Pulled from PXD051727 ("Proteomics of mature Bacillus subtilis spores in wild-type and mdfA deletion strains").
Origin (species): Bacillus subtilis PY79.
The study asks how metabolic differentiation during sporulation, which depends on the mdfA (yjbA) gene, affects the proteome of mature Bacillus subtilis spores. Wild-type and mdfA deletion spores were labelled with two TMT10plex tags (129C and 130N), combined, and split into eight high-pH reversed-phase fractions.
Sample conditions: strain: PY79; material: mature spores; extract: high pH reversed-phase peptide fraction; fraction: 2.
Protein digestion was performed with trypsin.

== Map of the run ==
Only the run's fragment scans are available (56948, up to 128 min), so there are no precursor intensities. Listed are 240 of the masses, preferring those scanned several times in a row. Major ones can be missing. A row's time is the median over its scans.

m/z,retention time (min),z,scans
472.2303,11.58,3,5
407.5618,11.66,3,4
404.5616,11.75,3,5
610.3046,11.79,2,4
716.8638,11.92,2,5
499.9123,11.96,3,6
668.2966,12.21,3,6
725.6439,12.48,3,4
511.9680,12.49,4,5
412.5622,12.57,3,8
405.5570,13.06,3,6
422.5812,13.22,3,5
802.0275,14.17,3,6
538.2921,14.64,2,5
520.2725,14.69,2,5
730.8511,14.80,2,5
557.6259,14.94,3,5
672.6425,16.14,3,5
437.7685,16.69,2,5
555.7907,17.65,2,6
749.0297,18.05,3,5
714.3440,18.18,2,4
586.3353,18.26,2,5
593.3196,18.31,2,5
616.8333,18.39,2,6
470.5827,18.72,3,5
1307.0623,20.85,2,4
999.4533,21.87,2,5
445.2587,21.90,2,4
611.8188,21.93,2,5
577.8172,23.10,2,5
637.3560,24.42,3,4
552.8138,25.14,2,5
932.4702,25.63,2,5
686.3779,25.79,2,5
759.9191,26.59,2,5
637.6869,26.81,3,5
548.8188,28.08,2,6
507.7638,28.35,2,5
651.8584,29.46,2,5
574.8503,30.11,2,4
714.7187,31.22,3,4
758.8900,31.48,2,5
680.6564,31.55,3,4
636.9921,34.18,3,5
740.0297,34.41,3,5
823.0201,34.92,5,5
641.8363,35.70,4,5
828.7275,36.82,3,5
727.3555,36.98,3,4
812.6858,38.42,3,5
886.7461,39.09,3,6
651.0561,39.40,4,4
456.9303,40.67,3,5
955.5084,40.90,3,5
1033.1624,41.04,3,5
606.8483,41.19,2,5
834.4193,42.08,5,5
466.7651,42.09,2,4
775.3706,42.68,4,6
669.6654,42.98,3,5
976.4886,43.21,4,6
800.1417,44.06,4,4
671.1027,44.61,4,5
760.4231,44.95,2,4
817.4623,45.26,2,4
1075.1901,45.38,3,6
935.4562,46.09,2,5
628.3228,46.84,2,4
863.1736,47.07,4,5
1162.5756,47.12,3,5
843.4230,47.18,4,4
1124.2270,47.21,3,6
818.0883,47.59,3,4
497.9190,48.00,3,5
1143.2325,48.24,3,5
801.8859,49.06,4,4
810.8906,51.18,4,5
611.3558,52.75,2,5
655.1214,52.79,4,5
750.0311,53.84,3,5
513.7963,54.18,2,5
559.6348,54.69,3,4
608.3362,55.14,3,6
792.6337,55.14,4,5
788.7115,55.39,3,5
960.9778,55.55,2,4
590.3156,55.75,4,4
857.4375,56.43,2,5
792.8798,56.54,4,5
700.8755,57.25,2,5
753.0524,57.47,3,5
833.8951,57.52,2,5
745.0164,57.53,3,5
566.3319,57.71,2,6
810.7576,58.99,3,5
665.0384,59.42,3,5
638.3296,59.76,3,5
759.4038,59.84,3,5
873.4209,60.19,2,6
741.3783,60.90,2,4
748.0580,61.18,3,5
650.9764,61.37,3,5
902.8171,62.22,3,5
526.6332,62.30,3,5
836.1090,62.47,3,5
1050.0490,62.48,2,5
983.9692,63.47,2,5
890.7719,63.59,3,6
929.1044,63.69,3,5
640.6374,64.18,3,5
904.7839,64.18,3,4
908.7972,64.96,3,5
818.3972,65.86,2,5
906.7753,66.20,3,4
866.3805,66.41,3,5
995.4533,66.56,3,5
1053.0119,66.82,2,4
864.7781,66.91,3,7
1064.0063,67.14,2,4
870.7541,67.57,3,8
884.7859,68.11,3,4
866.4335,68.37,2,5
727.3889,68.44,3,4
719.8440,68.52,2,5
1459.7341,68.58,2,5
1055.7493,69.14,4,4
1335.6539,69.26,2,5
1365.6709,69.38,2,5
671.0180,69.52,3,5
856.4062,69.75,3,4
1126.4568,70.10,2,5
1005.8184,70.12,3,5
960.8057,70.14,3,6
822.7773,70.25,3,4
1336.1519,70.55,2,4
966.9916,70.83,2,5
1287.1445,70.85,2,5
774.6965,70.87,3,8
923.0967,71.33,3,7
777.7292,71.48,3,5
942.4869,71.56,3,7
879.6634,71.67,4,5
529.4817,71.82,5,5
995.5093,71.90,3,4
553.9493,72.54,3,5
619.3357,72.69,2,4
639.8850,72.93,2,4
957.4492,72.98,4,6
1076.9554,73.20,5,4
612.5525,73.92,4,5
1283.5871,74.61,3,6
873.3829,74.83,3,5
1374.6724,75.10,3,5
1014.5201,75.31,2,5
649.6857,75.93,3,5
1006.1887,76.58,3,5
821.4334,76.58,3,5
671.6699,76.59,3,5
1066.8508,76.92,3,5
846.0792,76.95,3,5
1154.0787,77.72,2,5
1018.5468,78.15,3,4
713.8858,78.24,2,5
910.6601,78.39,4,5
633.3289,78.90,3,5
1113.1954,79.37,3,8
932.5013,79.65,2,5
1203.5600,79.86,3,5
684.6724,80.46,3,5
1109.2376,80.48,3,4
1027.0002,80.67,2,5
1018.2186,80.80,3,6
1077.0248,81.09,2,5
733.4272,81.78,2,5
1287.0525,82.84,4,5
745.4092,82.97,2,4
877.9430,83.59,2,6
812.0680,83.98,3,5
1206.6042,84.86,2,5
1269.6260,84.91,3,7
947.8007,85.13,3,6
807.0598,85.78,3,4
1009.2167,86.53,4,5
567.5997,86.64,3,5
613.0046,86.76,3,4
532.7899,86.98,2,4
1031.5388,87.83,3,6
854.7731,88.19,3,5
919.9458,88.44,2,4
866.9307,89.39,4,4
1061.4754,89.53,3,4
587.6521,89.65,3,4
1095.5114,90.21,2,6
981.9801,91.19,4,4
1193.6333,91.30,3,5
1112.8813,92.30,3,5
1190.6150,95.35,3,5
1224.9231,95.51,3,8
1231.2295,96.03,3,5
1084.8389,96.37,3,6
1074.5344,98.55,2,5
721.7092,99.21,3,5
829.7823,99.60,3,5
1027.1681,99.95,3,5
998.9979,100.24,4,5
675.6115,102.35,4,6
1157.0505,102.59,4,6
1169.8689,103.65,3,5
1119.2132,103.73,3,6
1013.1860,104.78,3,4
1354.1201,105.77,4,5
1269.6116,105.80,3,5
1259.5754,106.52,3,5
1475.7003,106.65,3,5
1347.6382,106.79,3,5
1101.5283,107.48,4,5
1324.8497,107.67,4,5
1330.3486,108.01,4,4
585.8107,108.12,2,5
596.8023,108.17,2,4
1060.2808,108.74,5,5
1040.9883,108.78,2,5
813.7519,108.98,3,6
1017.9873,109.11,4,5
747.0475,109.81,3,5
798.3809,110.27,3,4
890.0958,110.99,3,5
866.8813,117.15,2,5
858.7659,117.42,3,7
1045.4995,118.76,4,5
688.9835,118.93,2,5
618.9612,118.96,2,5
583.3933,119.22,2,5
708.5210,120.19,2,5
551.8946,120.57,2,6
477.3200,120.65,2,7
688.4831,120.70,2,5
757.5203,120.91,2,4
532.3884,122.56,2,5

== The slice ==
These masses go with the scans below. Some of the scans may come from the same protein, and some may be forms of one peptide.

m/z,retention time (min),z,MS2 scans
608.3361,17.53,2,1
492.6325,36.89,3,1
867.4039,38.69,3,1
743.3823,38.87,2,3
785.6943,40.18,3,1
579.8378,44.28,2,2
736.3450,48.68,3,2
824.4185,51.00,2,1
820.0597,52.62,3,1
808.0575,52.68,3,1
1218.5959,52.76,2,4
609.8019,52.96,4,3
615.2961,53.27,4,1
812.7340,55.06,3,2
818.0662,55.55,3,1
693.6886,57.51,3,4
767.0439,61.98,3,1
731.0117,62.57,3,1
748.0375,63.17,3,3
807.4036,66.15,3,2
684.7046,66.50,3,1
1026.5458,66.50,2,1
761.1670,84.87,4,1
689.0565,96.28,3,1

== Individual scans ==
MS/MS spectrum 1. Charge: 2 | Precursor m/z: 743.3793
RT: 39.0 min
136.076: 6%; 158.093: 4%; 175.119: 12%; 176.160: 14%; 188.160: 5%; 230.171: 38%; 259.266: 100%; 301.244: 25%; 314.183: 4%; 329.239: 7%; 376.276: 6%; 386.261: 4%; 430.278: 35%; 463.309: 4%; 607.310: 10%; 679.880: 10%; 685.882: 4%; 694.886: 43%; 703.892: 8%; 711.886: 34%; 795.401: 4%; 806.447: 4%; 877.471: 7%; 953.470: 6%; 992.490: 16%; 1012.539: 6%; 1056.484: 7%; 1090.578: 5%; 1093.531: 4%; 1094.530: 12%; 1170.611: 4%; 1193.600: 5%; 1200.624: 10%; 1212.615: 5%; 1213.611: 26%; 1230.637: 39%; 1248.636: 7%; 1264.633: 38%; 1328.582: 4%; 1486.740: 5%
Annotated peaks: 175.12 (y1); 430.28 (y4); 795.40 (y7); 953.47 (y9); 329.24 (b1); 386.26 (b2); 1056.48 (b8); 158.09 (y1-NH3); 314.18 (y3-NH3); 1093.53 (y11-CH4SO); 992.49 (b8-CH4SO); 301.24 (a1); 136.08 (imm Y); 230.17 (whole tag)
Possible identities:
- [+229.1629]-VGM[+15.9949]GTSYDVGVR (high)

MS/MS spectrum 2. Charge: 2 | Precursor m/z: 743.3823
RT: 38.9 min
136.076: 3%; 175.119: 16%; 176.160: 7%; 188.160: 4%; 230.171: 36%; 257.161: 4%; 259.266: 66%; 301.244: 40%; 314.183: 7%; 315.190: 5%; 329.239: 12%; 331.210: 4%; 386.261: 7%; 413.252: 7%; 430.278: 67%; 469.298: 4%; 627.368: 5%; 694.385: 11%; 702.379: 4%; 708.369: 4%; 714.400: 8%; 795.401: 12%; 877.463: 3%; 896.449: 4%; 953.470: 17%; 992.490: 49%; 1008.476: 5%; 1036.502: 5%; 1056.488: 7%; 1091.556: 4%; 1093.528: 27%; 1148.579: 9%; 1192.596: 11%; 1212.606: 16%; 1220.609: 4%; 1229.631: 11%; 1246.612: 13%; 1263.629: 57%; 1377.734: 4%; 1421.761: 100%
The same precursor as scan 1 and at about the same time. The peaks in common include scan 1's b1, b2, b8, y1, y4, y7 and y9.
Annotated peaks: 175.12 (y1); 331.21 (y3); 430.28 (y4); 708.37 (y6); 795.40 (y7); 896.45 (y8); 953.47 (y9); 329.24 (b1); 386.26 (b2); 1056.49 (b8); 257.16 (y2-NH3); 314.18 (y3-NH3); 413.25 (y4-NH3); 1036.50 (y10-CH4SO); 1093.53 (y11-CH4SO); 469.30 (b3-CH4SO); 627.37 (b5-CH4SO); 714.40 (b6-CH4SO); 877.46 (b7-CH4SO); 992.49 (b8-CH4SO); 1091.56 (b9-CH4SO); 1148.58 (b10-CH4SO); 301.24 (a1); 136.08 (imm Y); 230.17 (whole tag)
Possible identities:
- [+229.1629]-VGM[+15.9949]GTSYDVGVR (high)

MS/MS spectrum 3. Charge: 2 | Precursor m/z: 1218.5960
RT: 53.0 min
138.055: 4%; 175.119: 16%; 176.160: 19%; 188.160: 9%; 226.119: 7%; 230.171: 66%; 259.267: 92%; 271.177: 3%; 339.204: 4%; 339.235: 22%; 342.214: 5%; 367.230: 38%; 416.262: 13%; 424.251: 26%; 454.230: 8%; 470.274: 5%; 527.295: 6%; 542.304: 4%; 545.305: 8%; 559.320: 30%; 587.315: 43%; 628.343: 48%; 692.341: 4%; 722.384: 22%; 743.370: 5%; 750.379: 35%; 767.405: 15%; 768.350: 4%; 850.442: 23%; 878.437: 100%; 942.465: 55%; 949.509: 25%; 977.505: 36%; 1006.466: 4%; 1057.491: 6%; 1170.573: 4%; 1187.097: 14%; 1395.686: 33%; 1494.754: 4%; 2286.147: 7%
Annotated peaks: 175.12 (y1); 416.26 (y3); 545.31 (y4); 692.34 (y5); 1006.47 (y8); 367.23 (b1); 424.25 (b2); 587.32 (b3); 750.38 (b4); 878.44 (b5); 977.51 (b6); 271.18 (y2-NH3); 527.30 (y4-H2O); 628.34 (y5-CH4SO); 743.37 (y6-CH4SO); 942.47 (y8-CH4SO); 1057.49 (y9-CH4SO); 1170.57 (y10-CH4SO); 1395.69 (y12-CH4SO); 1494.75 (y13-CH4SO); 339.24 (a1); 559.32 (a3); 722.38 (a4); 850.44 (a5); 949.51 (a6); 226.12 (internal PQ); 339.20 (internal PQL); 454.23 (internal PQLD); 230.17 (whole tag)
Possible identities:
- [+229.1629]-HGYYQVPQLDAQDM[+15.9949]EQLR (high)

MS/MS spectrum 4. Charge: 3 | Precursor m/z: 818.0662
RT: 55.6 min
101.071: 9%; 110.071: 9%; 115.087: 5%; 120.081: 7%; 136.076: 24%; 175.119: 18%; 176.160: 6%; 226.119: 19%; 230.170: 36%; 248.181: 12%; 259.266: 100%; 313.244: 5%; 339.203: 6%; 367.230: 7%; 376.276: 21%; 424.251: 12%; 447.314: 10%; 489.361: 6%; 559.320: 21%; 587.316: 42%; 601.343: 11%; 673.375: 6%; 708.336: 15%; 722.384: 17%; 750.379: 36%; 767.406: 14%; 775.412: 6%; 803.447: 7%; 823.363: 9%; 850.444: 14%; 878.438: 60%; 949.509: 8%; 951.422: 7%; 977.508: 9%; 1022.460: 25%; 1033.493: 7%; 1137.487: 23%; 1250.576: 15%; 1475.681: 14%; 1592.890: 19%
Relative to scan 3, the neutral mass is about 16.00 Da heavier. Recurring here: that scan's b1, b2, b3, b4, b5, b6 and y1. Shifted by that mass: scan 3's y5 to 708.34, y8 to 1022.46.
Annotated peaks: 175.12 (y1); 708.34 (y5); 823.36 (y6); 951.42 (y7); 1022.46 (y8); 1137.49 (y9); 1250.58 (y10); 1475.68 (y12); 367.23 (b1); 424.25 (b2); 587.32 (b3); 750.38 (b4); 878.44 (b5); 977.51 (b6); 559.32 (a3); 722.38 (a4); 850.44 (a5); 949.51 (a6); 226.12 (internal PQ); 339.20 (internal PQL); 101.07 (imm Q); 110.07 (imm H); 136.08 (imm Y); 230.17 (whole tag)
Possible identities:
- [+229.1629]-HGYYQVPQLDAQDM[+31.9898]EQLR (fairly high)

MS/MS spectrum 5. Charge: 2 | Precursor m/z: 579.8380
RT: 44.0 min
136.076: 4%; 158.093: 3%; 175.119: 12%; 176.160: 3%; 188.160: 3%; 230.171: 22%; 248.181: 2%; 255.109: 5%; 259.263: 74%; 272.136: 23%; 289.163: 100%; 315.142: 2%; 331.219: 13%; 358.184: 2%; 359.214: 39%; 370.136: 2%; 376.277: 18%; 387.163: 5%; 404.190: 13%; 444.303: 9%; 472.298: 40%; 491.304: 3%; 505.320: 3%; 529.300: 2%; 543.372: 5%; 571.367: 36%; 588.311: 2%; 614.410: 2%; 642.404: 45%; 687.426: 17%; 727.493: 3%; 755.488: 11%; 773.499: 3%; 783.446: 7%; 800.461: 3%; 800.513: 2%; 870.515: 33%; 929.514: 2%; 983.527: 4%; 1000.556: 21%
Annotated peaks: 175.12 (y1); 289.16 (y2); 404.19 (y3); 588.31 (y5); 800.46 (y7); 359.21 (b1); 472.30 (b2); 571.37 (b3); 642.40 (b4); 755.49 (b5); 870.52 (b6); 158.09 (y1-NH3); 272.14 (y2-NH3); 387.16 (y3-NH3); 331.22 (a1); 444.30 (a2); 543.37 (a3); 614.41 (a4); 727.49 (a5); 230.17 (whole tag)
Possible identities:
- [+229.1629]-ELVAIN[+0.9840]NR (high)

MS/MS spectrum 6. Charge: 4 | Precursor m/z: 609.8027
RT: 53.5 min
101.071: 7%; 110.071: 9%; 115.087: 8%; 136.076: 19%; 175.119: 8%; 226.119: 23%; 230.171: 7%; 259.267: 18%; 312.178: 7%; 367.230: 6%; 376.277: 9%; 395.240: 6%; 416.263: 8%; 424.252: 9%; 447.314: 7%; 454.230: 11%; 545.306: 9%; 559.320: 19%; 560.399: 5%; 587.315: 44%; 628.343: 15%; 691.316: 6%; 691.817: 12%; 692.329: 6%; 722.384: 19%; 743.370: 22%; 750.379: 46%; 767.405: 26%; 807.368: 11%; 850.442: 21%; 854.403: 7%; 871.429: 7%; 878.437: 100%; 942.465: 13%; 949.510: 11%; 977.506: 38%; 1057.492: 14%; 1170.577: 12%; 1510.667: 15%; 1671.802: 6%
Same neutral mass as scan 3, in a different charge state and at about the same time. Shared peaks include scan 3's b2, b3, b4, b5, b6, y1, y3 and y4.
Annotated peaks: 175.12 (y1); 416.26 (y3); 545.31 (y4); 807.37 (y6); 367.23 (b1); 424.25 (b2); 587.32 (b3); 750.38 (b4); 878.44 (b5); 977.51 (b6); 628.34 (y5-CH4SO); 743.37 (y6-CH4SO); 871.43 (y7-CH4SO); 942.47 (y8-CH4SO); 1057.49 (y9-CH4SO); 1170.58 (y10-CH4SO); 559.32 (a3); 722.38 (a4); 850.44 (a5); 949.51 (a6); 226.12 (internal PQ); 454.23 (internal PQLD); 101.07 (imm Q); 110.07 (imm H); 136.08 (imm Y); 230.17 (whole tag)
Possible identities:
- [+229.1629]-HGYYQVPQLDAQDM[+15.9949]EQLR (high)

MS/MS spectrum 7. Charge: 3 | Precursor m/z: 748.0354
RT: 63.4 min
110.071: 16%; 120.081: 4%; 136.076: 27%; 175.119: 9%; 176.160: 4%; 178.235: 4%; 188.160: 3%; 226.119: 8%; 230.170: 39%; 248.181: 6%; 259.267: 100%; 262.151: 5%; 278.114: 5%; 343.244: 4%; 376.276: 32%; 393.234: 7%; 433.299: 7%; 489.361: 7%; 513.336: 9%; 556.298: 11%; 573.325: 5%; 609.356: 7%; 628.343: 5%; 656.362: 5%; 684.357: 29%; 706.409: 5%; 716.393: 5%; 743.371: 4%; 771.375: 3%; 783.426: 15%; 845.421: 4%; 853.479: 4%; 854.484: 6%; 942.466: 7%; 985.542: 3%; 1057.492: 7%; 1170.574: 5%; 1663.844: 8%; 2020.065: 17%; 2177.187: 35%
Compared with scan 3, the neutral mass is about 194.09 Da lighter. Recurring here: that scan's y1. Shifted by that mass: that scan's b4 to 556.30 (b2 here), b5 to 684.36 (b3 here), b6 to 783.43 (b4 here).
Annotated peaks: 175.12 (y1); 393.23 (b1); 556.30 (b2); 684.36 (b3); 783.43 (b4); 628.34 (y5-CH4SO); 743.37 (y6-CH4SO); 942.47 (y8-CH4SO); 1057.49 (y9-CH4SO); 1170.57 (y10-CH4SO); 771.38 (y13-NH3++); 656.36 (a3); 136.08 (imm Y); 230.17 (whole tag)
Possible identities:
- [+229.1629]-YYQVPQLDAQDM[+15.9949]EQLR (low)

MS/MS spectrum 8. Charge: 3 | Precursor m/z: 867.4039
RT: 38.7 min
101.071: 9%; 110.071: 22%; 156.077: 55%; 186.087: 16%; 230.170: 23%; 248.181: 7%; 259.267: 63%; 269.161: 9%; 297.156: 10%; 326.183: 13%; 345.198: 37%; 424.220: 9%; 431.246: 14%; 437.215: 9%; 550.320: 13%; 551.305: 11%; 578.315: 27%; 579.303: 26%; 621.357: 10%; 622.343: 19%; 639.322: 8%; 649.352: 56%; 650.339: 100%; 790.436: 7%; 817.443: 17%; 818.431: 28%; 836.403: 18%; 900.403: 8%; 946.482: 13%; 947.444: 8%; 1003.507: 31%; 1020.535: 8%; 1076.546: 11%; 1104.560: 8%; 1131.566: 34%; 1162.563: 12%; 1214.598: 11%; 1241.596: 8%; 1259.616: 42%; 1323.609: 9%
Annotated peaks: 156.08 (y1); 269.16 (y2); 326.18 (y3); 639.32 (y6); 900.40 (y9); 1323.61 (y13); 431.25 (b2); 578.32 (b3); 649.35 (b4); 817.44 (b6); 437.22 (y4-NH3); 836.40 (y9-CH4SO); 1162.56 (y12-CH4SO); 1259.62 (b10-H2O); 550.32 (a3); 621.36 (a4); 297.16 (internal PAQ); 424.22 (internal PPTQ); 101.07 (imm Q); 110.07 (imm H); 230.17 (whole tag)
Possible identities:
- [+229.1629]-NSFAPAQGQM[+15.9949]PPTQGGM[+15.9949]GQQGLH (fairly high)

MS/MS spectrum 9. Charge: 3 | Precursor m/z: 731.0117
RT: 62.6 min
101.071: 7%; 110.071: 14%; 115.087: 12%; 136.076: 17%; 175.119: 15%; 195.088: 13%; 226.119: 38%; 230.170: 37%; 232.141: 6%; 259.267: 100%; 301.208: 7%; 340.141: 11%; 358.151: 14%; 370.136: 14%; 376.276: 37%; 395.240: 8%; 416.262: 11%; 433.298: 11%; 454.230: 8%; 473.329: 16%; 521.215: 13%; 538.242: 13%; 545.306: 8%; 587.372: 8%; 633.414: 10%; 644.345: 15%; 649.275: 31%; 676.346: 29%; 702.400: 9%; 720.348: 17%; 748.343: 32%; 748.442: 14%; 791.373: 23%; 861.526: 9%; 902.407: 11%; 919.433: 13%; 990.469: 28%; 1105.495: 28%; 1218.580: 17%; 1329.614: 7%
Relative to scan 3, this peptide measures about 245.16 Da lighter. Recurring here: that scan's y1, y3 and y4.
Annotated peaks: 175.12 (y1); 416.26 (y3); 545.31 (y4); 676.35 (y5); 791.37 (y6); 919.43 (y7); 990.47 (y8); 1105.50 (y9); 1218.58 (y10); 195.09 (b2); 358.15 (b3); 521.22 (b4); 649.28 (b5); 748.34 (b6); 902.41 (y7-NH3); 1329.61 (y11-NH3); 340.14 (b3-H2O); 720.35 (a6); 226.12 (internal PQ); 454.23 (internal PQLD); 101.07 (imm Q); 110.07 (imm H); 136.08 (imm Y)
Possible identities:
- HGYYQVPQLDAQDMEQLR (high)

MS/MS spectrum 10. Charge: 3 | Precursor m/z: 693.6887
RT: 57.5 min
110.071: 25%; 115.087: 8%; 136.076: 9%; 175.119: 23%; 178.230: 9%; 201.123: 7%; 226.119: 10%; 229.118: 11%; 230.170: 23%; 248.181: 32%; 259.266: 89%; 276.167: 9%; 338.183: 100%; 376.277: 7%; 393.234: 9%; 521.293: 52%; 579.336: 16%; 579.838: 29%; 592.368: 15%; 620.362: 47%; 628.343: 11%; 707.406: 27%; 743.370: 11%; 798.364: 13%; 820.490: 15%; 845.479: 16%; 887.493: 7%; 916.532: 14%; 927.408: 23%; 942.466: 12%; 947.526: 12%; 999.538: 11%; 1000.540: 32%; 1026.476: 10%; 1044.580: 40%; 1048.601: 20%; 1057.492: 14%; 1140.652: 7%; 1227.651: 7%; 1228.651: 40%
Annotated peaks: 175.12 (y1); 393.23 (b1); 521.29 (b2); 620.36 (b3); 845.48 (b5); 628.34 (y5-CH4SO); 743.37 (y6-CH4SO); 942.47 (y8-CH4SO); 1057.49 (y9-CH4SO); 592.37 (a3); 136.08 (imm Y); 230.17 (whole tag)
Possible identities:
- [+229.1629]-YQVPQLDAQDM[+15.9949]EQLR (low)

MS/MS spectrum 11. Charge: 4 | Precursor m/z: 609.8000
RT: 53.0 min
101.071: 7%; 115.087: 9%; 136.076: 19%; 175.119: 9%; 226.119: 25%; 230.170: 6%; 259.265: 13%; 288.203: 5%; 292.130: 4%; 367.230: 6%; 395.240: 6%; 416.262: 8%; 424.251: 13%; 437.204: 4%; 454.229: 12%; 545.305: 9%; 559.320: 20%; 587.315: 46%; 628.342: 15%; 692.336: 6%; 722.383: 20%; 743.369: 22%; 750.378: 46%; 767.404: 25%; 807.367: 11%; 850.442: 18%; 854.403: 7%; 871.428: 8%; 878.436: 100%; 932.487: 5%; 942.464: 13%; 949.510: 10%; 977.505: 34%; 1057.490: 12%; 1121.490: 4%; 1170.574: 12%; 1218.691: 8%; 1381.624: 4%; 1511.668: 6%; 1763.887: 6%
Same neutral mass as scan 3, in a different charge state and at about the same time. The peaks in common include scan 3's b3, b4, b5, b6, y1, y3, y4 and y5.
Annotated peaks: 175.12 (y1); 288.20 (y2); 416.26 (y3); 545.31 (y4); 692.34 (y5); 807.37 (y6); 1121.49 (y9); 367.23 (b1); 424.25 (b2); 587.32 (b3); 750.38 (b4); 878.44 (b5); 977.51 (b6); 628.34 (y5-CH4SO); 743.37 (y6-CH4SO); 871.43 (y7-CH4SO); 942.46 (y8-CH4SO); 1057.49 (y9-CH4SO); 1170.57 (y10-CH4SO); 559.32 (a3); 722.38 (a4); 850.44 (a5); 949.51 (a6); 226.12 (internal PQ); 292.13 (internal YQ); 454.23 (internal PQLD); 101.07 (imm Q); 136.08 (imm Y); 230.17 (whole tag)
Possible identities:
- [+229.1629]-HGYYQVPQLDAQDM[+15.9949]EQLR (high)

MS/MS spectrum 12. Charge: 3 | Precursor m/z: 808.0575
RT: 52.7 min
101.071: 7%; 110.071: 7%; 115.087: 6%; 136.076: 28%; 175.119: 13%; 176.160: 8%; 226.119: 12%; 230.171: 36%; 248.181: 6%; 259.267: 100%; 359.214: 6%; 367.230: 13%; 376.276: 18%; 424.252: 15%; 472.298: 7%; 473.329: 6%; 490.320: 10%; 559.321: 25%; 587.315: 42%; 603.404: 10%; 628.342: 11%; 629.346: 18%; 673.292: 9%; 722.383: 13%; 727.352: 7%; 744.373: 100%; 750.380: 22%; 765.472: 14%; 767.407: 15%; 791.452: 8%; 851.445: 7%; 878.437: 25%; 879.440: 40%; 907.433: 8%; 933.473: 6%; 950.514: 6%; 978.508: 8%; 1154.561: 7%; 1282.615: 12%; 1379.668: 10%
Annotated peaks: 175.12 (y1); 367.23 (b1); 424.25 (b2); 587.32 (b3); 750.38 (b4); 878.44 (b5); 559.32 (a3); 722.38 (a4); 101.07 (imm Q); 110.07 (imm H); 136.08 (imm Y); 230.17 (whole tag)
Possible identities:
- [+229.1629]-HGYYQVPQLDAQ[+0.9840]DMEQ[+0.9840]LR (very low)
- [+229.1629]-HGYYQVPQ[+0.9840]LDAQDMEQ[+0.9840]LR (very low)
- [+229.1629]-HGYYQVPQ[+0.9840]LDAQ[+0.9840]DMEQLR (very low)
- [+229.1629]-HGYYQVPQLDAQ[+0.9840]DMEQLR with an M+1 precursor (very low)

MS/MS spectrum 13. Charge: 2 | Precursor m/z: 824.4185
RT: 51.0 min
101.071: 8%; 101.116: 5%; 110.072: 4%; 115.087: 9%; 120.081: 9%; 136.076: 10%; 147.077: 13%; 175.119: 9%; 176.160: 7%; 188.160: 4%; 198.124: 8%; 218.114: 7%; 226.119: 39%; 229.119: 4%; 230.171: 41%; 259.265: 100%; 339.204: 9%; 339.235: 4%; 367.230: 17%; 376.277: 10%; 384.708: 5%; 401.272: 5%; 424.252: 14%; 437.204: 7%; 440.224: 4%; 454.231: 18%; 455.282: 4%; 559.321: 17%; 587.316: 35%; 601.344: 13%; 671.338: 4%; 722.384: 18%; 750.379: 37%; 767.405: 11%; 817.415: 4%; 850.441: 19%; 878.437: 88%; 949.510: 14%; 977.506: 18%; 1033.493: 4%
Compared with scan 11, the neutral mass is about 788.35 Da lighter. The peaks in common include that scan's b1, b2, b3, b4, b5 and b6.
Annotated peaks: 147.08 (y1); 218.11 (y2); 671.34 (y6); 367.23 (b1); 424.25 (b2); 587.32 (b3); 750.38 (b4); 878.44 (b5); 977.51 (b6); 339.24 (a1); 559.32 (a3); 722.38 (a4); 850.44 (a5); 949.51 (a6); 198.12 (internal PQ-CO); 226.12 (internal PQ); 229.12 (internal LD); 339.20 (internal PQL); 454.23 (internal PQLD); 101.07 (imm Q); 110.07 (imm H); 136.08 (imm Y); 230.17 (whole tag)
Possible identities:
- [+229.1629]-HGYYQVPQLDAQ (high)

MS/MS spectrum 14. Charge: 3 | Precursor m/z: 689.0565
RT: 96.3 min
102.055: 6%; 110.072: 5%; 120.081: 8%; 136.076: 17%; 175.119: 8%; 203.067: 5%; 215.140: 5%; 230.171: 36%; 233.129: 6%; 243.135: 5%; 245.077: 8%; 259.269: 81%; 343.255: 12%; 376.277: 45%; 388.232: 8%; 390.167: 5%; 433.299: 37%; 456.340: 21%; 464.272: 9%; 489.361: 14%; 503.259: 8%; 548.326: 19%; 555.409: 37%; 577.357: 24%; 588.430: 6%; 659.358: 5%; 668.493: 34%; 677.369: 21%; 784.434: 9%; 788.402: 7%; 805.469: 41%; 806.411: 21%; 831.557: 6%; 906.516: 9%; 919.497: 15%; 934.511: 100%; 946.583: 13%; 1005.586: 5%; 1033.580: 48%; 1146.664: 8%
Annotated peaks: 376.28 (y1); 433.30 (y2); 548.33 (y3); 677.37 (y4); 806.41 (y5); 919.50 (y6); 464.27 (b2); 577.36 (b3); 805.47 (b5); 934.51 (b6); 1033.58 (b7); 1146.66 (b8); 659.36 (y4-H2O); 788.40 (y5-H2O); 906.52 (a6); 1005.59 (a7); 215.14 (internal LE-CO); 243.14 (internal LE); 245.08 (internal DE); 102.06 (imm E); 136.08 (imm Y); 230.17 (whole tag)
Possible identities:
- [+229.1629]-YALIDEVILEEDGK[+229.1629] (high)

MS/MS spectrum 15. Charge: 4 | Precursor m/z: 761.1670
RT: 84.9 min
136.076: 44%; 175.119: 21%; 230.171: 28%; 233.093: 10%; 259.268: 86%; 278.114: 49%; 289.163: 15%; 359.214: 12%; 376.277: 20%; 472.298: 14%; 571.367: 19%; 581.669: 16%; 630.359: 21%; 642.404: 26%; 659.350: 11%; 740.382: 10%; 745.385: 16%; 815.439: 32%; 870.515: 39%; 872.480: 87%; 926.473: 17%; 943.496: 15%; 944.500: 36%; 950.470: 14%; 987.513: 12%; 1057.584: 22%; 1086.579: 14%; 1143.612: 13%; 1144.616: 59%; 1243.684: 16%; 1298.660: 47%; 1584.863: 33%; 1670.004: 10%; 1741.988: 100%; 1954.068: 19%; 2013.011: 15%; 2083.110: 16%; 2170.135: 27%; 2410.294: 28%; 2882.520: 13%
Annotated peaks: 175.12 (y1); 289.16 (y2); 630.36 (y5); 745.39 (y6); 1086.58 (y9); 1298.66 (y11); 2170.14 (y16); 359.21 (b1); 472.30 (b2); 571.37 (b3); 642.40 (b4); 870.52 (b6); 1741.99 (b11); 1954.07 (b13); 2083.11 (b14); 2410.29 (b17); 230.17 (whole tag)
Possible identities:
- [+229.1629]-ELVAIN[+0.9840]NRK[+229.1629]EDPDELVDIVENR with an M+2 precursor (fairly high)

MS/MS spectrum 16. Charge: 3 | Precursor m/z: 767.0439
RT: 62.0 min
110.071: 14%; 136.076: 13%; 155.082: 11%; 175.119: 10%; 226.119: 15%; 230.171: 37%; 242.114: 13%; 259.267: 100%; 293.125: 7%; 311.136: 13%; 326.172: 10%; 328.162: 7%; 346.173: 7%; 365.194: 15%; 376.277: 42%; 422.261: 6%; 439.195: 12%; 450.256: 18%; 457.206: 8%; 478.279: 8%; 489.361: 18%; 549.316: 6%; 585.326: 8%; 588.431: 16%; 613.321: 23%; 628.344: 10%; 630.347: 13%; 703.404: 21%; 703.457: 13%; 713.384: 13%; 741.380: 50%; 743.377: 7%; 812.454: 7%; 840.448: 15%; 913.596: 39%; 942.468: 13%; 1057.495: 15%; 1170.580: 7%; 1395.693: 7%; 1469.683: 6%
Compared with scan 11, the neutral mass is about 137.06 Da lighter. Recurring here: that scan's y1. Shifted by that mass: scan 11's b3 to 450.26 (b2 here), b4 to 613.32 (b3 here), b5 to 741.38 (b4 here), b6 to 840.45 (b5 here).
Annotated peaks: 175.12 (y1); 450.26 (b2); 613.32 (b3); 741.38 (b4); 840.45 (b5); 628.34 (y5-CH4SO); 942.47 (y8-CH4SO); 1057.50 (y9-CH4SO); 1170.58 (y10-CH4SO); 1395.69 (y12-CH4SO); 422.26 (a2); 585.33 (a3); 713.38 (a4); 812.45 (a5); 136.08 (imm Y); 230.17 (whole tag)
Possible identities:
- [+229.1629]-GYYQVPQLDAQDM[+15.9949]EQLR (medium)

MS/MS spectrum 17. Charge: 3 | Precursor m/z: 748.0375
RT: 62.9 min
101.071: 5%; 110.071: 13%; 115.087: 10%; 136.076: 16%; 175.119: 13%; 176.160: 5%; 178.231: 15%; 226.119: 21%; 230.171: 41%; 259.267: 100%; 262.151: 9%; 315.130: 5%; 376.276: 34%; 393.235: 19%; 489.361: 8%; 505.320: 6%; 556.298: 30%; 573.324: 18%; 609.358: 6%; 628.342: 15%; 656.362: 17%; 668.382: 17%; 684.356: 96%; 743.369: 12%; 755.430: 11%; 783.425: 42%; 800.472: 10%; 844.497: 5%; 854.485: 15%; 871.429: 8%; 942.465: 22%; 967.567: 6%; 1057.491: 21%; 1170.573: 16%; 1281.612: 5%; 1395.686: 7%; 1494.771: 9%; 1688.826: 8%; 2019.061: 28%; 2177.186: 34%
Relative to scan 11, the neutral mass is about 194.08 Da lighter. Shared peaks include scan 11's y1. Shifted by that mass: that scan's b3 to 393.24 (b1 here), b4 to 556.30 (b2 here), b5 to 684.36 (b3 here), b6 to 783.43 (b4 here).
Annotated peaks: 175.12 (y1); 393.24 (b1); 556.30 (b2); 684.36 (b3); 783.43 (b4); 628.34 (y5-CH4SO); 743.37 (y6-CH4SO); 871.43 (y7-CH4SO); 942.47 (y8-CH4SO); 1057.49 (y9-CH4SO); 1170.57 (y10-CH4SO); 1395.69 (y12-CH4SO); 656.36 (a3); 755.43 (a4); 315.13 (internal DAQ); 101.07 (imm Q); 136.08 (imm Y); 230.17 (whole tag)
Possible identities:
- [+229.1629]-YYQVPQLDAQDM[+15.9949]EQLR (medium)

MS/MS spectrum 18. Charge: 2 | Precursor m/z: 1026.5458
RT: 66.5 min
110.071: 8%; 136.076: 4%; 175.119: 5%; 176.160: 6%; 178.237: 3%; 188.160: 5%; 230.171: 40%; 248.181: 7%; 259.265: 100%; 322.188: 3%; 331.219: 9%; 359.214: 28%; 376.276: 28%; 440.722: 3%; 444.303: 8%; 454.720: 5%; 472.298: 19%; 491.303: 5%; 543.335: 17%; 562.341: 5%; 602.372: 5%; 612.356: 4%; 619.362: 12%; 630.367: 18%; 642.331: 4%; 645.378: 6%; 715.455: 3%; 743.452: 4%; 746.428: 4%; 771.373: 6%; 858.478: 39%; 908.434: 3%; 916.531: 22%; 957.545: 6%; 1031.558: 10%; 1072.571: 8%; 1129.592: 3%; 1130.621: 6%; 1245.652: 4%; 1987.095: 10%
Annotated peaks: 376.28 (y1); 491.30 (y2); 562.34 (y3); 359.21 (b1); 472.30 (b2); 543.34 (b3); 630.37 (b4); 743.45 (b5); 858.48 (b6); 957.55 (b7); 1072.57 (b8); 1129.59 (b9); 645.38 (y4-CH4SO); 746.43 (y5-CH4SO); 916.53 (y7-CH4SO); 1031.56 (y8-CH4SO); 1130.62 (y9-CH4SO); 1245.65 (y10-CH4SO); 612.36 (b4-H2O); 331.22 (a1); 444.30 (a2); 602.37 (a4); 715.46 (a5); 230.17 (whole tag)
Possible identities:
- [+229.1629]-EIASIDVDGLTM[+15.9949]ADK[+229.1629] (high)

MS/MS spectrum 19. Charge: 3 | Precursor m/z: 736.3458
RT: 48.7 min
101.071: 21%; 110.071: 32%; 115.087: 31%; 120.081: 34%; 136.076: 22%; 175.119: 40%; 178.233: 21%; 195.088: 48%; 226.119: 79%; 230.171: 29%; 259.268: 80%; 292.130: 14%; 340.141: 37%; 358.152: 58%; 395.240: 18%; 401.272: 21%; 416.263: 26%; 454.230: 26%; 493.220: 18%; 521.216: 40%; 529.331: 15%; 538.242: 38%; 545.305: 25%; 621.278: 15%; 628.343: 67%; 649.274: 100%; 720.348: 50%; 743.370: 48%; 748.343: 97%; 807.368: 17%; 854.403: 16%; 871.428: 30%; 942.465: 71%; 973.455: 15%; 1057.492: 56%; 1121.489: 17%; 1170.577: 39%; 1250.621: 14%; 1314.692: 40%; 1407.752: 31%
Against scan 11, this peptide measures about 229.16 Da lighter. The peaks in common include scan 11's y1, y3, y4, y6 and y9. Shifted by that mass: scan 11's b3 to 358.15, b4 to 521.22, b5 to 649.27, b6 to 748.34.
Annotated peaks: 175.12 (y1); 416.26 (y3); 545.31 (y4); 807.37 (y6); 1121.49 (y9); 195.09 (b2); 358.15 (b3); 521.22 (b4); 649.27 (b5); 748.34 (b6); 973.46 (b8); 628.34 (y5-CH4SO); 743.37 (y6-CH4SO); 871.43 (y7-CH4SO); 942.47 (y8-CH4SO); 1057.49 (y9-CH4SO); 1170.58 (y10-CH4SO); 340.14 (b3-H2O); 493.22 (a4); 621.28 (a5); 720.35 (a6); 454.23 (internal PQLD); 101.07 (imm Q); 110.07 (imm H); 136.08 (imm Y)
Possible identities:
- HGYYQVPQLDAQDM[+15.9949]EQLR (high)

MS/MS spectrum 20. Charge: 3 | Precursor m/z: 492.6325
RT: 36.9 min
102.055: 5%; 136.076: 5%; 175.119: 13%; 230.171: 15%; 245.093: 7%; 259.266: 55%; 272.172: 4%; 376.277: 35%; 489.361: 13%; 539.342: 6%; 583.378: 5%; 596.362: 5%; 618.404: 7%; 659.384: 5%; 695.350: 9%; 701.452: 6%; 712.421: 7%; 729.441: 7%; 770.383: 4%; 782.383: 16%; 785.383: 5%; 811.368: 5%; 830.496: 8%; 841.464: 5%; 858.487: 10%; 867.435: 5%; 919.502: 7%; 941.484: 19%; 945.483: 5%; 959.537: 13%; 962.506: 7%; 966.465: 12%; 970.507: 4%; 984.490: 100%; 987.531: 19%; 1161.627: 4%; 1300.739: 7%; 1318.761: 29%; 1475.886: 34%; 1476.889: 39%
Annotated peaks: 376.28 (y1); 489.36 (y2); 618.40 (y3); 729.44 (b4); 858.49 (b5); 987.53 (b6); 583.38 (b3-NH3); 712.42 (b4-NH3); 841.46 (b5-NH3); 970.51 (b6-NH3); 701.45 (a4); 830.50 (a5); 959.54 (a6); 1475.89 (p); 102.06 (imm E); 230.17 (whole tag); 1476.89 (p iso1)
Possible identities:
- [+229.1629]-RLTEEEIK[+229.1629] (high)

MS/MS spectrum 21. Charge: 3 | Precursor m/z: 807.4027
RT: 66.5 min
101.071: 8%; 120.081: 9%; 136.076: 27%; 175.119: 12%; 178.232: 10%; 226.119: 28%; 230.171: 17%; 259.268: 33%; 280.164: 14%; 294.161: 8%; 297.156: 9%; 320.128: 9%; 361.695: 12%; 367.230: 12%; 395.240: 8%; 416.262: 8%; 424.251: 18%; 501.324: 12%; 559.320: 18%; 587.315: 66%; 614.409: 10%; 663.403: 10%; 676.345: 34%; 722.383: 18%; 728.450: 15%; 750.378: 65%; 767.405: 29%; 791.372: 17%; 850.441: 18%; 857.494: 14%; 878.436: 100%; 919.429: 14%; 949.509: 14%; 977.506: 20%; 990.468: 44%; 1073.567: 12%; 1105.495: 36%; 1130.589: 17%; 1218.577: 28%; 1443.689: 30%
Against scan 9, this peptide measures about 229.17 Da heavier. Shared peaks include that scan's y1, y3, y5, y6, y7, y8, y9 and y10. Moved by the same mass: scan 9's b2 to 424.25, b3 to 587.32, b4 to 750.38, b5 to 878.44, b6 to 977.51.
Annotated peaks: 175.12 (y1); 416.26 (y3); 676.35 (y5); 791.37 (y6); 919.43 (y7); 990.47 (y8); 1105.50 (y9); 1218.58 (y10); 1443.69 (y12); 367.23 (b1); 424.25 (b2); 587.32 (b3); 294.16 (b3++); 750.38 (b4); 878.44 (b5); 977.51 (b6); 559.32 (a3); 722.38 (a4); 850.44 (a5); 949.51 (a6); 226.12 (internal PQ); 101.07 (imm Q); 136.08 (imm Y); 230.17 (whole tag)
Possible identities:
- [+229.1629]-HGYYQVPQLDAQDMEQLR (high)

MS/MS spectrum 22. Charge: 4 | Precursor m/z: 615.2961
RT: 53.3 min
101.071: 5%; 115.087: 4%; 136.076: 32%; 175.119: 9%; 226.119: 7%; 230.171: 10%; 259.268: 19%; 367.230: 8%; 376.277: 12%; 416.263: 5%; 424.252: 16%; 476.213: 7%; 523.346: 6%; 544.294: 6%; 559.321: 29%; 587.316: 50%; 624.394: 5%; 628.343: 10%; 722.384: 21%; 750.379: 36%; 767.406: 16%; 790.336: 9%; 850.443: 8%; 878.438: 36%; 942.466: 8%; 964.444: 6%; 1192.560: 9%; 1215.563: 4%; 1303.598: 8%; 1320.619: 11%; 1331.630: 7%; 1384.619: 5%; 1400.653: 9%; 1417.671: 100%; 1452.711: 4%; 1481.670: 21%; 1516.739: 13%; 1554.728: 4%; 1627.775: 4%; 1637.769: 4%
Relative to scan 6, the neutral mass is about 21.97 Da heavier. The peaks in common include scan 6's b1, b2, b3, b4, b5, y1 and y3.
Annotated peaks: 175.12 (y1); 416.26 (y3); 1384.62 (y11); 1481.67 (y12); 367.23 (b1); 424.25 (b2); 587.32 (b3); 750.38 (b4); 878.44 (b5); 1452.71 (b10); 628.34 (y5-CH4SO); 790.34 (y6-NH3); 942.47 (y8-CH4SO); 1192.56 (y10-CH4SO); 1320.62 (y11-CH4SO); 1417.67 (y12-CH4SO); 1516.74 (y13-CH4SO); 559.32 (a3); 722.38 (a4); 850.44 (a5); 226.12 (internal PQ); 476.21 (internal PQLD[+21.9819]); 101.07 (imm Q); 136.08 (imm Y); 230.17 (whole tag)
Possible identities:
- [+229.1629]-HGYYQVPQLDAQDM[+15.9949]EQLR plus a sodium ion in place of a proton (+21.982 Da), site not determined (fairly high)

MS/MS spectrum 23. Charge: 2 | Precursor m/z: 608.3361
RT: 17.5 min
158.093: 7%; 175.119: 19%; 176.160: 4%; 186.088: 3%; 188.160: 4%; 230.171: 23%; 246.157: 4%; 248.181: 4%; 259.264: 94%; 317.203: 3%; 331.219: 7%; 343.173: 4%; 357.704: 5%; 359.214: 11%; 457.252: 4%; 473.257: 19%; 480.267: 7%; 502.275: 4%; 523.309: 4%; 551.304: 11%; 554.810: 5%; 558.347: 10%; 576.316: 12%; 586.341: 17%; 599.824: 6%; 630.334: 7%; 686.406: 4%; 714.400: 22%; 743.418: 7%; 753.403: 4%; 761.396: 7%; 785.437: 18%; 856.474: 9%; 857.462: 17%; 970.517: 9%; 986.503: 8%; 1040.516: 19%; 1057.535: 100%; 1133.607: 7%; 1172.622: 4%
Annotated peaks: 175.12 (y1); 246.16 (y2); 502.28 (y5); 630.33 (y6); 743.42 (y7); 857.46 (y8); 359.21 (b1); 473.26 (b2); 586.34 (b3); 714.40 (b4); 785.44 (b5); 856.47 (b6); 970.52 (b7); 158.09 (y1-NH3); 343.17 (y3-NH3); 331.22 (a1); 558.35 (a3); 686.41 (a4); 599.82 (p-NH3++); 230.17 (whole tag)
Possible identities:
- [+229.1629]-ENIQAANAR (high)

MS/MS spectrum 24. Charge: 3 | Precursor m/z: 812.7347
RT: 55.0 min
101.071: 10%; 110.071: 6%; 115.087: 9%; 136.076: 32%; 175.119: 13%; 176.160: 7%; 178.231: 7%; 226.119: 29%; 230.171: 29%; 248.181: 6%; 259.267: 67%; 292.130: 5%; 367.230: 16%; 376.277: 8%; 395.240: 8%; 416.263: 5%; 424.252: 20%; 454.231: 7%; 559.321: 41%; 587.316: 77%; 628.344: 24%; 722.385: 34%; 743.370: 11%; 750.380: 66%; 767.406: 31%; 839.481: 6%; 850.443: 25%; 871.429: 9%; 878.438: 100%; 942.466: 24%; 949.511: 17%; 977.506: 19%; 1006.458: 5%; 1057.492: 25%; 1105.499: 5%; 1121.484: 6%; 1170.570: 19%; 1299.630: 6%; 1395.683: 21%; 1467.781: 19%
The same neutral mass as scan 6, in a different charge state, but 2 min later. The peaks in common include scan 6's b1, b2, b3, b4, b5, b6, y1 and y3.
Annotated peaks: 175.12 (y1); 416.26 (y3); 1006.46 (y8); 1121.48 (y9); 367.23 (b1); 424.25 (b2); 587.32 (b3); 750.38 (b4); 878.44 (b5); 977.51 (b6); 628.34 (y5-CH4SO); 743.37 (y6-CH4SO); 871.43 (y7-CH4SO); 942.47 (y8-CH4SO); 1057.49 (y9-CH4SO); 1395.68 (y12-CH4SO); 559.32 (a3); 722.39 (a4); 850.44 (a5); 949.51 (a6); 226.12 (internal PQ); 292.13 (internal YQ); 454.23 (internal PQLD); 101.07 (imm Q); 110.07 (imm H); 136.08 (imm Y); 230.17 (whole tag)
Possible identities:
- [+229.1629]-HGYYQVPQLDAQDM[+15.9949]EQLR (high)

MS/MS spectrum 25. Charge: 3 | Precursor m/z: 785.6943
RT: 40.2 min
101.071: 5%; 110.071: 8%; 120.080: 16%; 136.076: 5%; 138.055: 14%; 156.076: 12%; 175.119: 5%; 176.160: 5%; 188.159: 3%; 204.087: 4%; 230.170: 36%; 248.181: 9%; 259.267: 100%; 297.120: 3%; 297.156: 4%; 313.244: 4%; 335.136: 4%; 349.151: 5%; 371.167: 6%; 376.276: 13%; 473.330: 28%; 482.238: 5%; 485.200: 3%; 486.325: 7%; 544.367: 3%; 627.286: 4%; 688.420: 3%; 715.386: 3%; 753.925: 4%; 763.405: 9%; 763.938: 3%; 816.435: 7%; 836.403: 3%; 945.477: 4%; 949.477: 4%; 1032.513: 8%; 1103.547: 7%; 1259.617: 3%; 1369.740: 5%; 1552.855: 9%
Annotated peaks: 156.08 (y1); 349.15 (b3); 836.40 (y9-CH4SO); 1259.62 (y13-CH4SO); 101.07 (imm Q); 110.07 (imm H); 120.08 (imm F)
Possible identities:
- NSFAPAQGQMPPTQGGM[+15.9949]GQQGLH (very low)
- NSFAPAQGQM[+15.9949]PPTQGGMGQQGLH (very low)

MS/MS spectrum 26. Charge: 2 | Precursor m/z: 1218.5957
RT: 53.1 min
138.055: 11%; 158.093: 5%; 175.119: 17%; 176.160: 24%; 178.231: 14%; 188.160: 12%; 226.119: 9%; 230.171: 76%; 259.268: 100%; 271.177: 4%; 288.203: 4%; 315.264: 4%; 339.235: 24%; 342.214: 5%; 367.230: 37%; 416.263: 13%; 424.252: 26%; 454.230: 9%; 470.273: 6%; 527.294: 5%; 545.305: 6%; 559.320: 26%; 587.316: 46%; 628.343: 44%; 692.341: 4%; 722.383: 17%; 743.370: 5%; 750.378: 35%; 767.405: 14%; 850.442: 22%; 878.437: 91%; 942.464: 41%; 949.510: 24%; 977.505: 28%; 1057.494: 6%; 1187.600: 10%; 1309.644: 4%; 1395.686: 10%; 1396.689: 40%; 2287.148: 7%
The same precursor as scan 3 and at about the same time. Recurring here: that scan's b3, b4, b5, b6, y1, y3, y4 and y5.
Annotated peaks: 175.12 (y1); 288.20 (y2); 416.26 (y3); 545.31 (y4); 692.34 (y5); 367.23 (b1); 424.25 (b2); 587.32 (b3); 750.38 (b4); 878.44 (b5); 977.51 (b6); 158.09 (y1-NH3); 271.18 (y2-NH3); 527.29 (y4-H2O); 628.34 (y5-CH4SO); 743.37 (y6-CH4SO); 942.46 (y8-CH4SO); 1057.49 (y9-CH4SO); 1395.69 (y12-CH4SO); 339.24 (a1); 559.32 (a3); 722.38 (a4); 850.44 (a5); 949.51 (a6); 226.12 (internal PQ); 454.23 (internal PQLD); 230.17 (whole tag)
Possible identities:
- [+229.1629]-HGYYQVPQLDAQDM[+15.9949]EQLR (high)

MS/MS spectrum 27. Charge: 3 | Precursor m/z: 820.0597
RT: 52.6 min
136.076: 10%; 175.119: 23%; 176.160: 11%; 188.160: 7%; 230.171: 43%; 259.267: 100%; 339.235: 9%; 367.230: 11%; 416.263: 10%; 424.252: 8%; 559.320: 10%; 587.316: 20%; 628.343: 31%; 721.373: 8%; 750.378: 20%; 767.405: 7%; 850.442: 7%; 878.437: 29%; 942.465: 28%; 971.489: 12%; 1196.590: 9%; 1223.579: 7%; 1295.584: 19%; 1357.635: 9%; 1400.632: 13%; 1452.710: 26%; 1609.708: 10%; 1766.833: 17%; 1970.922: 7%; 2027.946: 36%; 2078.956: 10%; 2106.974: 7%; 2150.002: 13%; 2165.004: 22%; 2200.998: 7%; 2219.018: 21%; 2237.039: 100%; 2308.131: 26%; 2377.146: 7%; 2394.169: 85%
Same neutral mass as scan 22, at another charge. Shared peaks include that scan's b1, b2, b3, b4, b5, b10, y1 and y3.
Annotated peaks: 175.12 (y1); 416.26 (y3); 367.23 (b1); 424.25 (b2); 587.32 (b3); 750.38 (b4); 878.44 (b5); 1452.71 (b10); 1766.83 (b13); 628.34 (y5-CH4SO); 942.47 (y8-CH4SO); 1970.92 (y16-CH4SO); 2027.95 (y17-CH4SO); 2106.97 (b16-CH4SO); 339.24 (a1); 559.32 (a3); 850.44 (a5); 136.08 (imm Y); 230.17 (whole tag)
Possible identities:
- [+229.1629]-HGYYQVPQLDAQDM[+15.9949]EQLR, carrying a sodium ion in place of a proton (+21.982 Da) at an undetermined site (fairly high)

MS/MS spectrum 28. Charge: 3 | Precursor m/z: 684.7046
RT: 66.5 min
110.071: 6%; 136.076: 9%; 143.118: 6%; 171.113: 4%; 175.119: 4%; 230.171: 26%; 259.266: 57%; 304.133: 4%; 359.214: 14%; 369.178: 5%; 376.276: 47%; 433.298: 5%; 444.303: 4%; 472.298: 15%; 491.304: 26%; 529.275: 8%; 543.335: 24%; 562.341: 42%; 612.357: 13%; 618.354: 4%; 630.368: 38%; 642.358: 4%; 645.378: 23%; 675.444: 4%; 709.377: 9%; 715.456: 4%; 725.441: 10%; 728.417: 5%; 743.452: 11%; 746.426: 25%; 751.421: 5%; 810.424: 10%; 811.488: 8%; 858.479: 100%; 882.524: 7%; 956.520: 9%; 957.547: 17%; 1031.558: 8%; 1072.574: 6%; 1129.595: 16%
Same neutral mass as scan 18, at another charge and at about the same time. Shared peaks include scan 18's b5, b6, b7, b8, b9, y1, y2 and y3.
Annotated peaks: 376.28 (y1); 491.30 (y2); 562.34 (y3); 709.38 (y4); 810.42 (y5); 359.21 (b1); 472.30 (b2); 543.34 (b3); 630.37 (b4); 743.45 (b5); 858.48 (b6); 957.55 (b7); 1072.57 (b8); 1129.60 (b9); 645.38 (y4-CH4SO); 746.43 (y5-CH4SO); 1031.56 (y8-CH4SO); 612.36 (b4-H2O); 725.44 (b5-H2O); 444.30 (a2); 715.46 (a5); 143.12 (internal GL-CO); 171.11 (internal GL); 230.17 (whole tag)
Possible identities:
- [+229.1629]-EIASIDVDGLTM[+15.9949]ADK[+229.1629] (high)

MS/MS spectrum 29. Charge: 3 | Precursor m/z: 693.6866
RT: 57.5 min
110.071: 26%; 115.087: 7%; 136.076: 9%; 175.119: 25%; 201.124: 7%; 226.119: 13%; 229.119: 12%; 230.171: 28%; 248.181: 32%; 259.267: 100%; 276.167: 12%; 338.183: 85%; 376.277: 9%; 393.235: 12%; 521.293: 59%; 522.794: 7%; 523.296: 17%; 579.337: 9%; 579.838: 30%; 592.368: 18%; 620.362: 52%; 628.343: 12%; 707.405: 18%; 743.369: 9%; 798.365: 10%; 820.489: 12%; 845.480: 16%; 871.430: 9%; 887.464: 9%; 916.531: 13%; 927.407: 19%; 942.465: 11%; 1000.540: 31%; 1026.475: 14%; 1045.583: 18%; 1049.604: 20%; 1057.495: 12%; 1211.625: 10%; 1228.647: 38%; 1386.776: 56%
Compared with scan 19, this peptide measures about 127.98 Da lighter. Recurring here: that scan's y1. Shifted by that mass: that scan's b4 to 393.24 (b1 here), b5 to 521.29 (b2 here), b6 to 620.36 (b3 here), b8 to 845.48 (b5 here).
Annotated peaks: 175.12 (y1); 393.24 (b1); 521.29 (b2); 620.36 (b3); 845.48 (b5); 628.34 (y5-CH4SO); 743.37 (y6-CH4SO); 871.43 (y7-CH4SO); 942.47 (y8-CH4SO); 1057.50 (y9-CH4SO); 592.37 (a3); 136.08 (imm Y); 230.17 (whole tag)
Possible identities:
- [+229.1629]-YQVPQLDAQDM[+15.9949]EQLR (low)

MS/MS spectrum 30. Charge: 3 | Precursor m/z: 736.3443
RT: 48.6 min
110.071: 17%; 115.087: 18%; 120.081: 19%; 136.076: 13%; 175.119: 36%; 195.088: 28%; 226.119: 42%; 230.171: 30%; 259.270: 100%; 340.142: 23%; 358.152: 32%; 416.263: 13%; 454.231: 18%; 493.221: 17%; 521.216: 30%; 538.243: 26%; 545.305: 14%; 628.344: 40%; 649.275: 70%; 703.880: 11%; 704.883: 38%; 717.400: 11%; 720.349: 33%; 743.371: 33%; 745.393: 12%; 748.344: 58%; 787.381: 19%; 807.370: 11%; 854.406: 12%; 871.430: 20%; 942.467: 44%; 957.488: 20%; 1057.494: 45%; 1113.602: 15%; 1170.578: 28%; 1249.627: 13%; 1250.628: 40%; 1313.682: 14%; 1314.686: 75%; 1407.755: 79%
The same precursor as scan 19 and at about the same time. The peaks in common include scan 19's b3, b4, b5, b6, y1, y3, y4 and y6.
Annotated peaks: 175.12 (y1); 416.26 (y3); 545.31 (y4); 807.37 (y6); 195.09 (b2); 358.15 (b3); 521.22 (b4); 649.28 (b5); 748.34 (b6); 628.34 (y5-CH4SO); 743.37 (y6-CH4SO); 871.43 (y7-CH4SO); 942.47 (y8-CH4SO); 1057.49 (y9-CH4SO); 1170.58 (y10-CH4SO); 340.14 (b3-H2O); 493.22 (a4); 720.35 (a6); 454.23 (internal PQLD); 110.07 (imm H); 136.08 (imm Y)
Possible identities:
- HGYYQVPQLDAQDM[+15.9949]EQLR (high)

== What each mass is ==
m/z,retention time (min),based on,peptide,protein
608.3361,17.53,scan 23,[+229.1629]-ENIQAANAR,yqkF
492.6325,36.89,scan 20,[+229.1629]-RLTEEEIK[+229.1629],yqkF
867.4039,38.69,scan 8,[+229.1629]-NSFAPAQGQM[+15.9949]PPTQGGM[+15.9949]GQQGLH,yhcQ
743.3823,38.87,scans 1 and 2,[+229.1629]-VGM[+15.9949]GTSYDVGVR,spoVAF
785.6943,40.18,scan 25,NSFAPAQGQMPPTQGGM[+15.9949]GQQGLH (only a guess),"yhcQ, if the peptide is right"
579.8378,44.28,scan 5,[+229.1629]-ELVAIN[+0.9840]NR,spoVAF
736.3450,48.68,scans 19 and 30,HGYYQVPQLDAQDM[+15.9949]EQLR,yhcQ
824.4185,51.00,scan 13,[+229.1629]-HGYYQVPQLDAQ,yhcQ
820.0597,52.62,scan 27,[+229.1629]-HGYYQVPQLDAQDM[+15.9949]EQLR with a sodium ion in place of a proton (+21.982 Da); the site is not settled,yhcQ
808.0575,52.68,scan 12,[+229.1629]-HGYYQVPQLDAQ[+0.9840]DMEQ[+0.9840]LR (only a guess),"yhcQ, if the peptide is right"
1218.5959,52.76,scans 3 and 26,[+229.1629]-HGYYQVPQLDAQDM[+15.9949]EQLR,yhcQ
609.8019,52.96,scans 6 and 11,[+229.1629]-HGYYQVPQLDAQDM[+15.9949]EQLR,yhcQ
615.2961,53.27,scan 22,"[+229.1629]-HGYYQVPQLDAQDM[+15.9949]EQLR, carrying a sodium ion in place of a proton (+21.982 Da) at an undetermined site",yhcQ
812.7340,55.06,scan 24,[+229.1629]-HGYYQVPQLDAQDM[+15.9949]EQLR,yhcQ
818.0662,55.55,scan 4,[+229.1629]-HGYYQVPQLDAQDM[+31.9898]EQLR,yhcQ
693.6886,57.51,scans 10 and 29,[+229.1629]-YQVPQLDAQDM[+15.9949]EQLR (uncertain),"yhcQ, if the peptide is right"
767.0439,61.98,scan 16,[+229.1629]-GYYQVPQLDAQDM[+15.9949]EQLR (uncertain),"yhcQ, if the peptide is right"
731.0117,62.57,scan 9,HGYYQVPQLDAQDMEQLR,yhcQ
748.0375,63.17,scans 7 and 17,[+229.1629]-YYQVPQLDAQDM[+15.9949]EQLR (uncertain),"yhcQ, if the peptide is right"
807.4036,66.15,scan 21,[+229.1629]-HGYYQVPQLDAQDMEQLR,yhcQ
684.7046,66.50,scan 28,[+229.1629]-EIASIDVDGLTM[+15.9949]ADK[+229.1629],spoVAF
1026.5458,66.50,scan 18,[+229.1629]-EIASIDVDGLTM[+15.9949]ADK[+229.1629],spoVAF
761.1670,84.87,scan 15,[+229.1629]-ELVAIN[+0.9840]NRK[+229.1629]EDPDELVDIVENR with an M+2 precursor,spoVAF
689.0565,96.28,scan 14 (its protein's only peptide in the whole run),[+229.1629]-YALIDEVILEEDGK[+229.1629],trmK (rests on one peptide)

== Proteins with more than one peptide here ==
- Scans 1, 2, 5, 15, 18 and 28: 4 peptides of Stage V sporulation protein AF (spoVAF, P31845). These scans cover residues 26-37, 66-87 and 205-219 of its 493 residues.
- Scans 3, 4, 6, 8, 9, 11, 13, 19, 21, 22, 24, 26, 27 and 30: 3 peptides of Spore coat protein F-like protein YhcQ (yhcQ, P54601). These scans cover residues 177-217 of its 217 residues. Scans 7, 10, 12, 16, 17, 25 and 29 may belong here too.
- Scans 20 and 23: 2 peptides of Uncharacterized oxidoreductase YqkF (yqkF, P54569). These scans cover residues 274-290 of its 306 residues.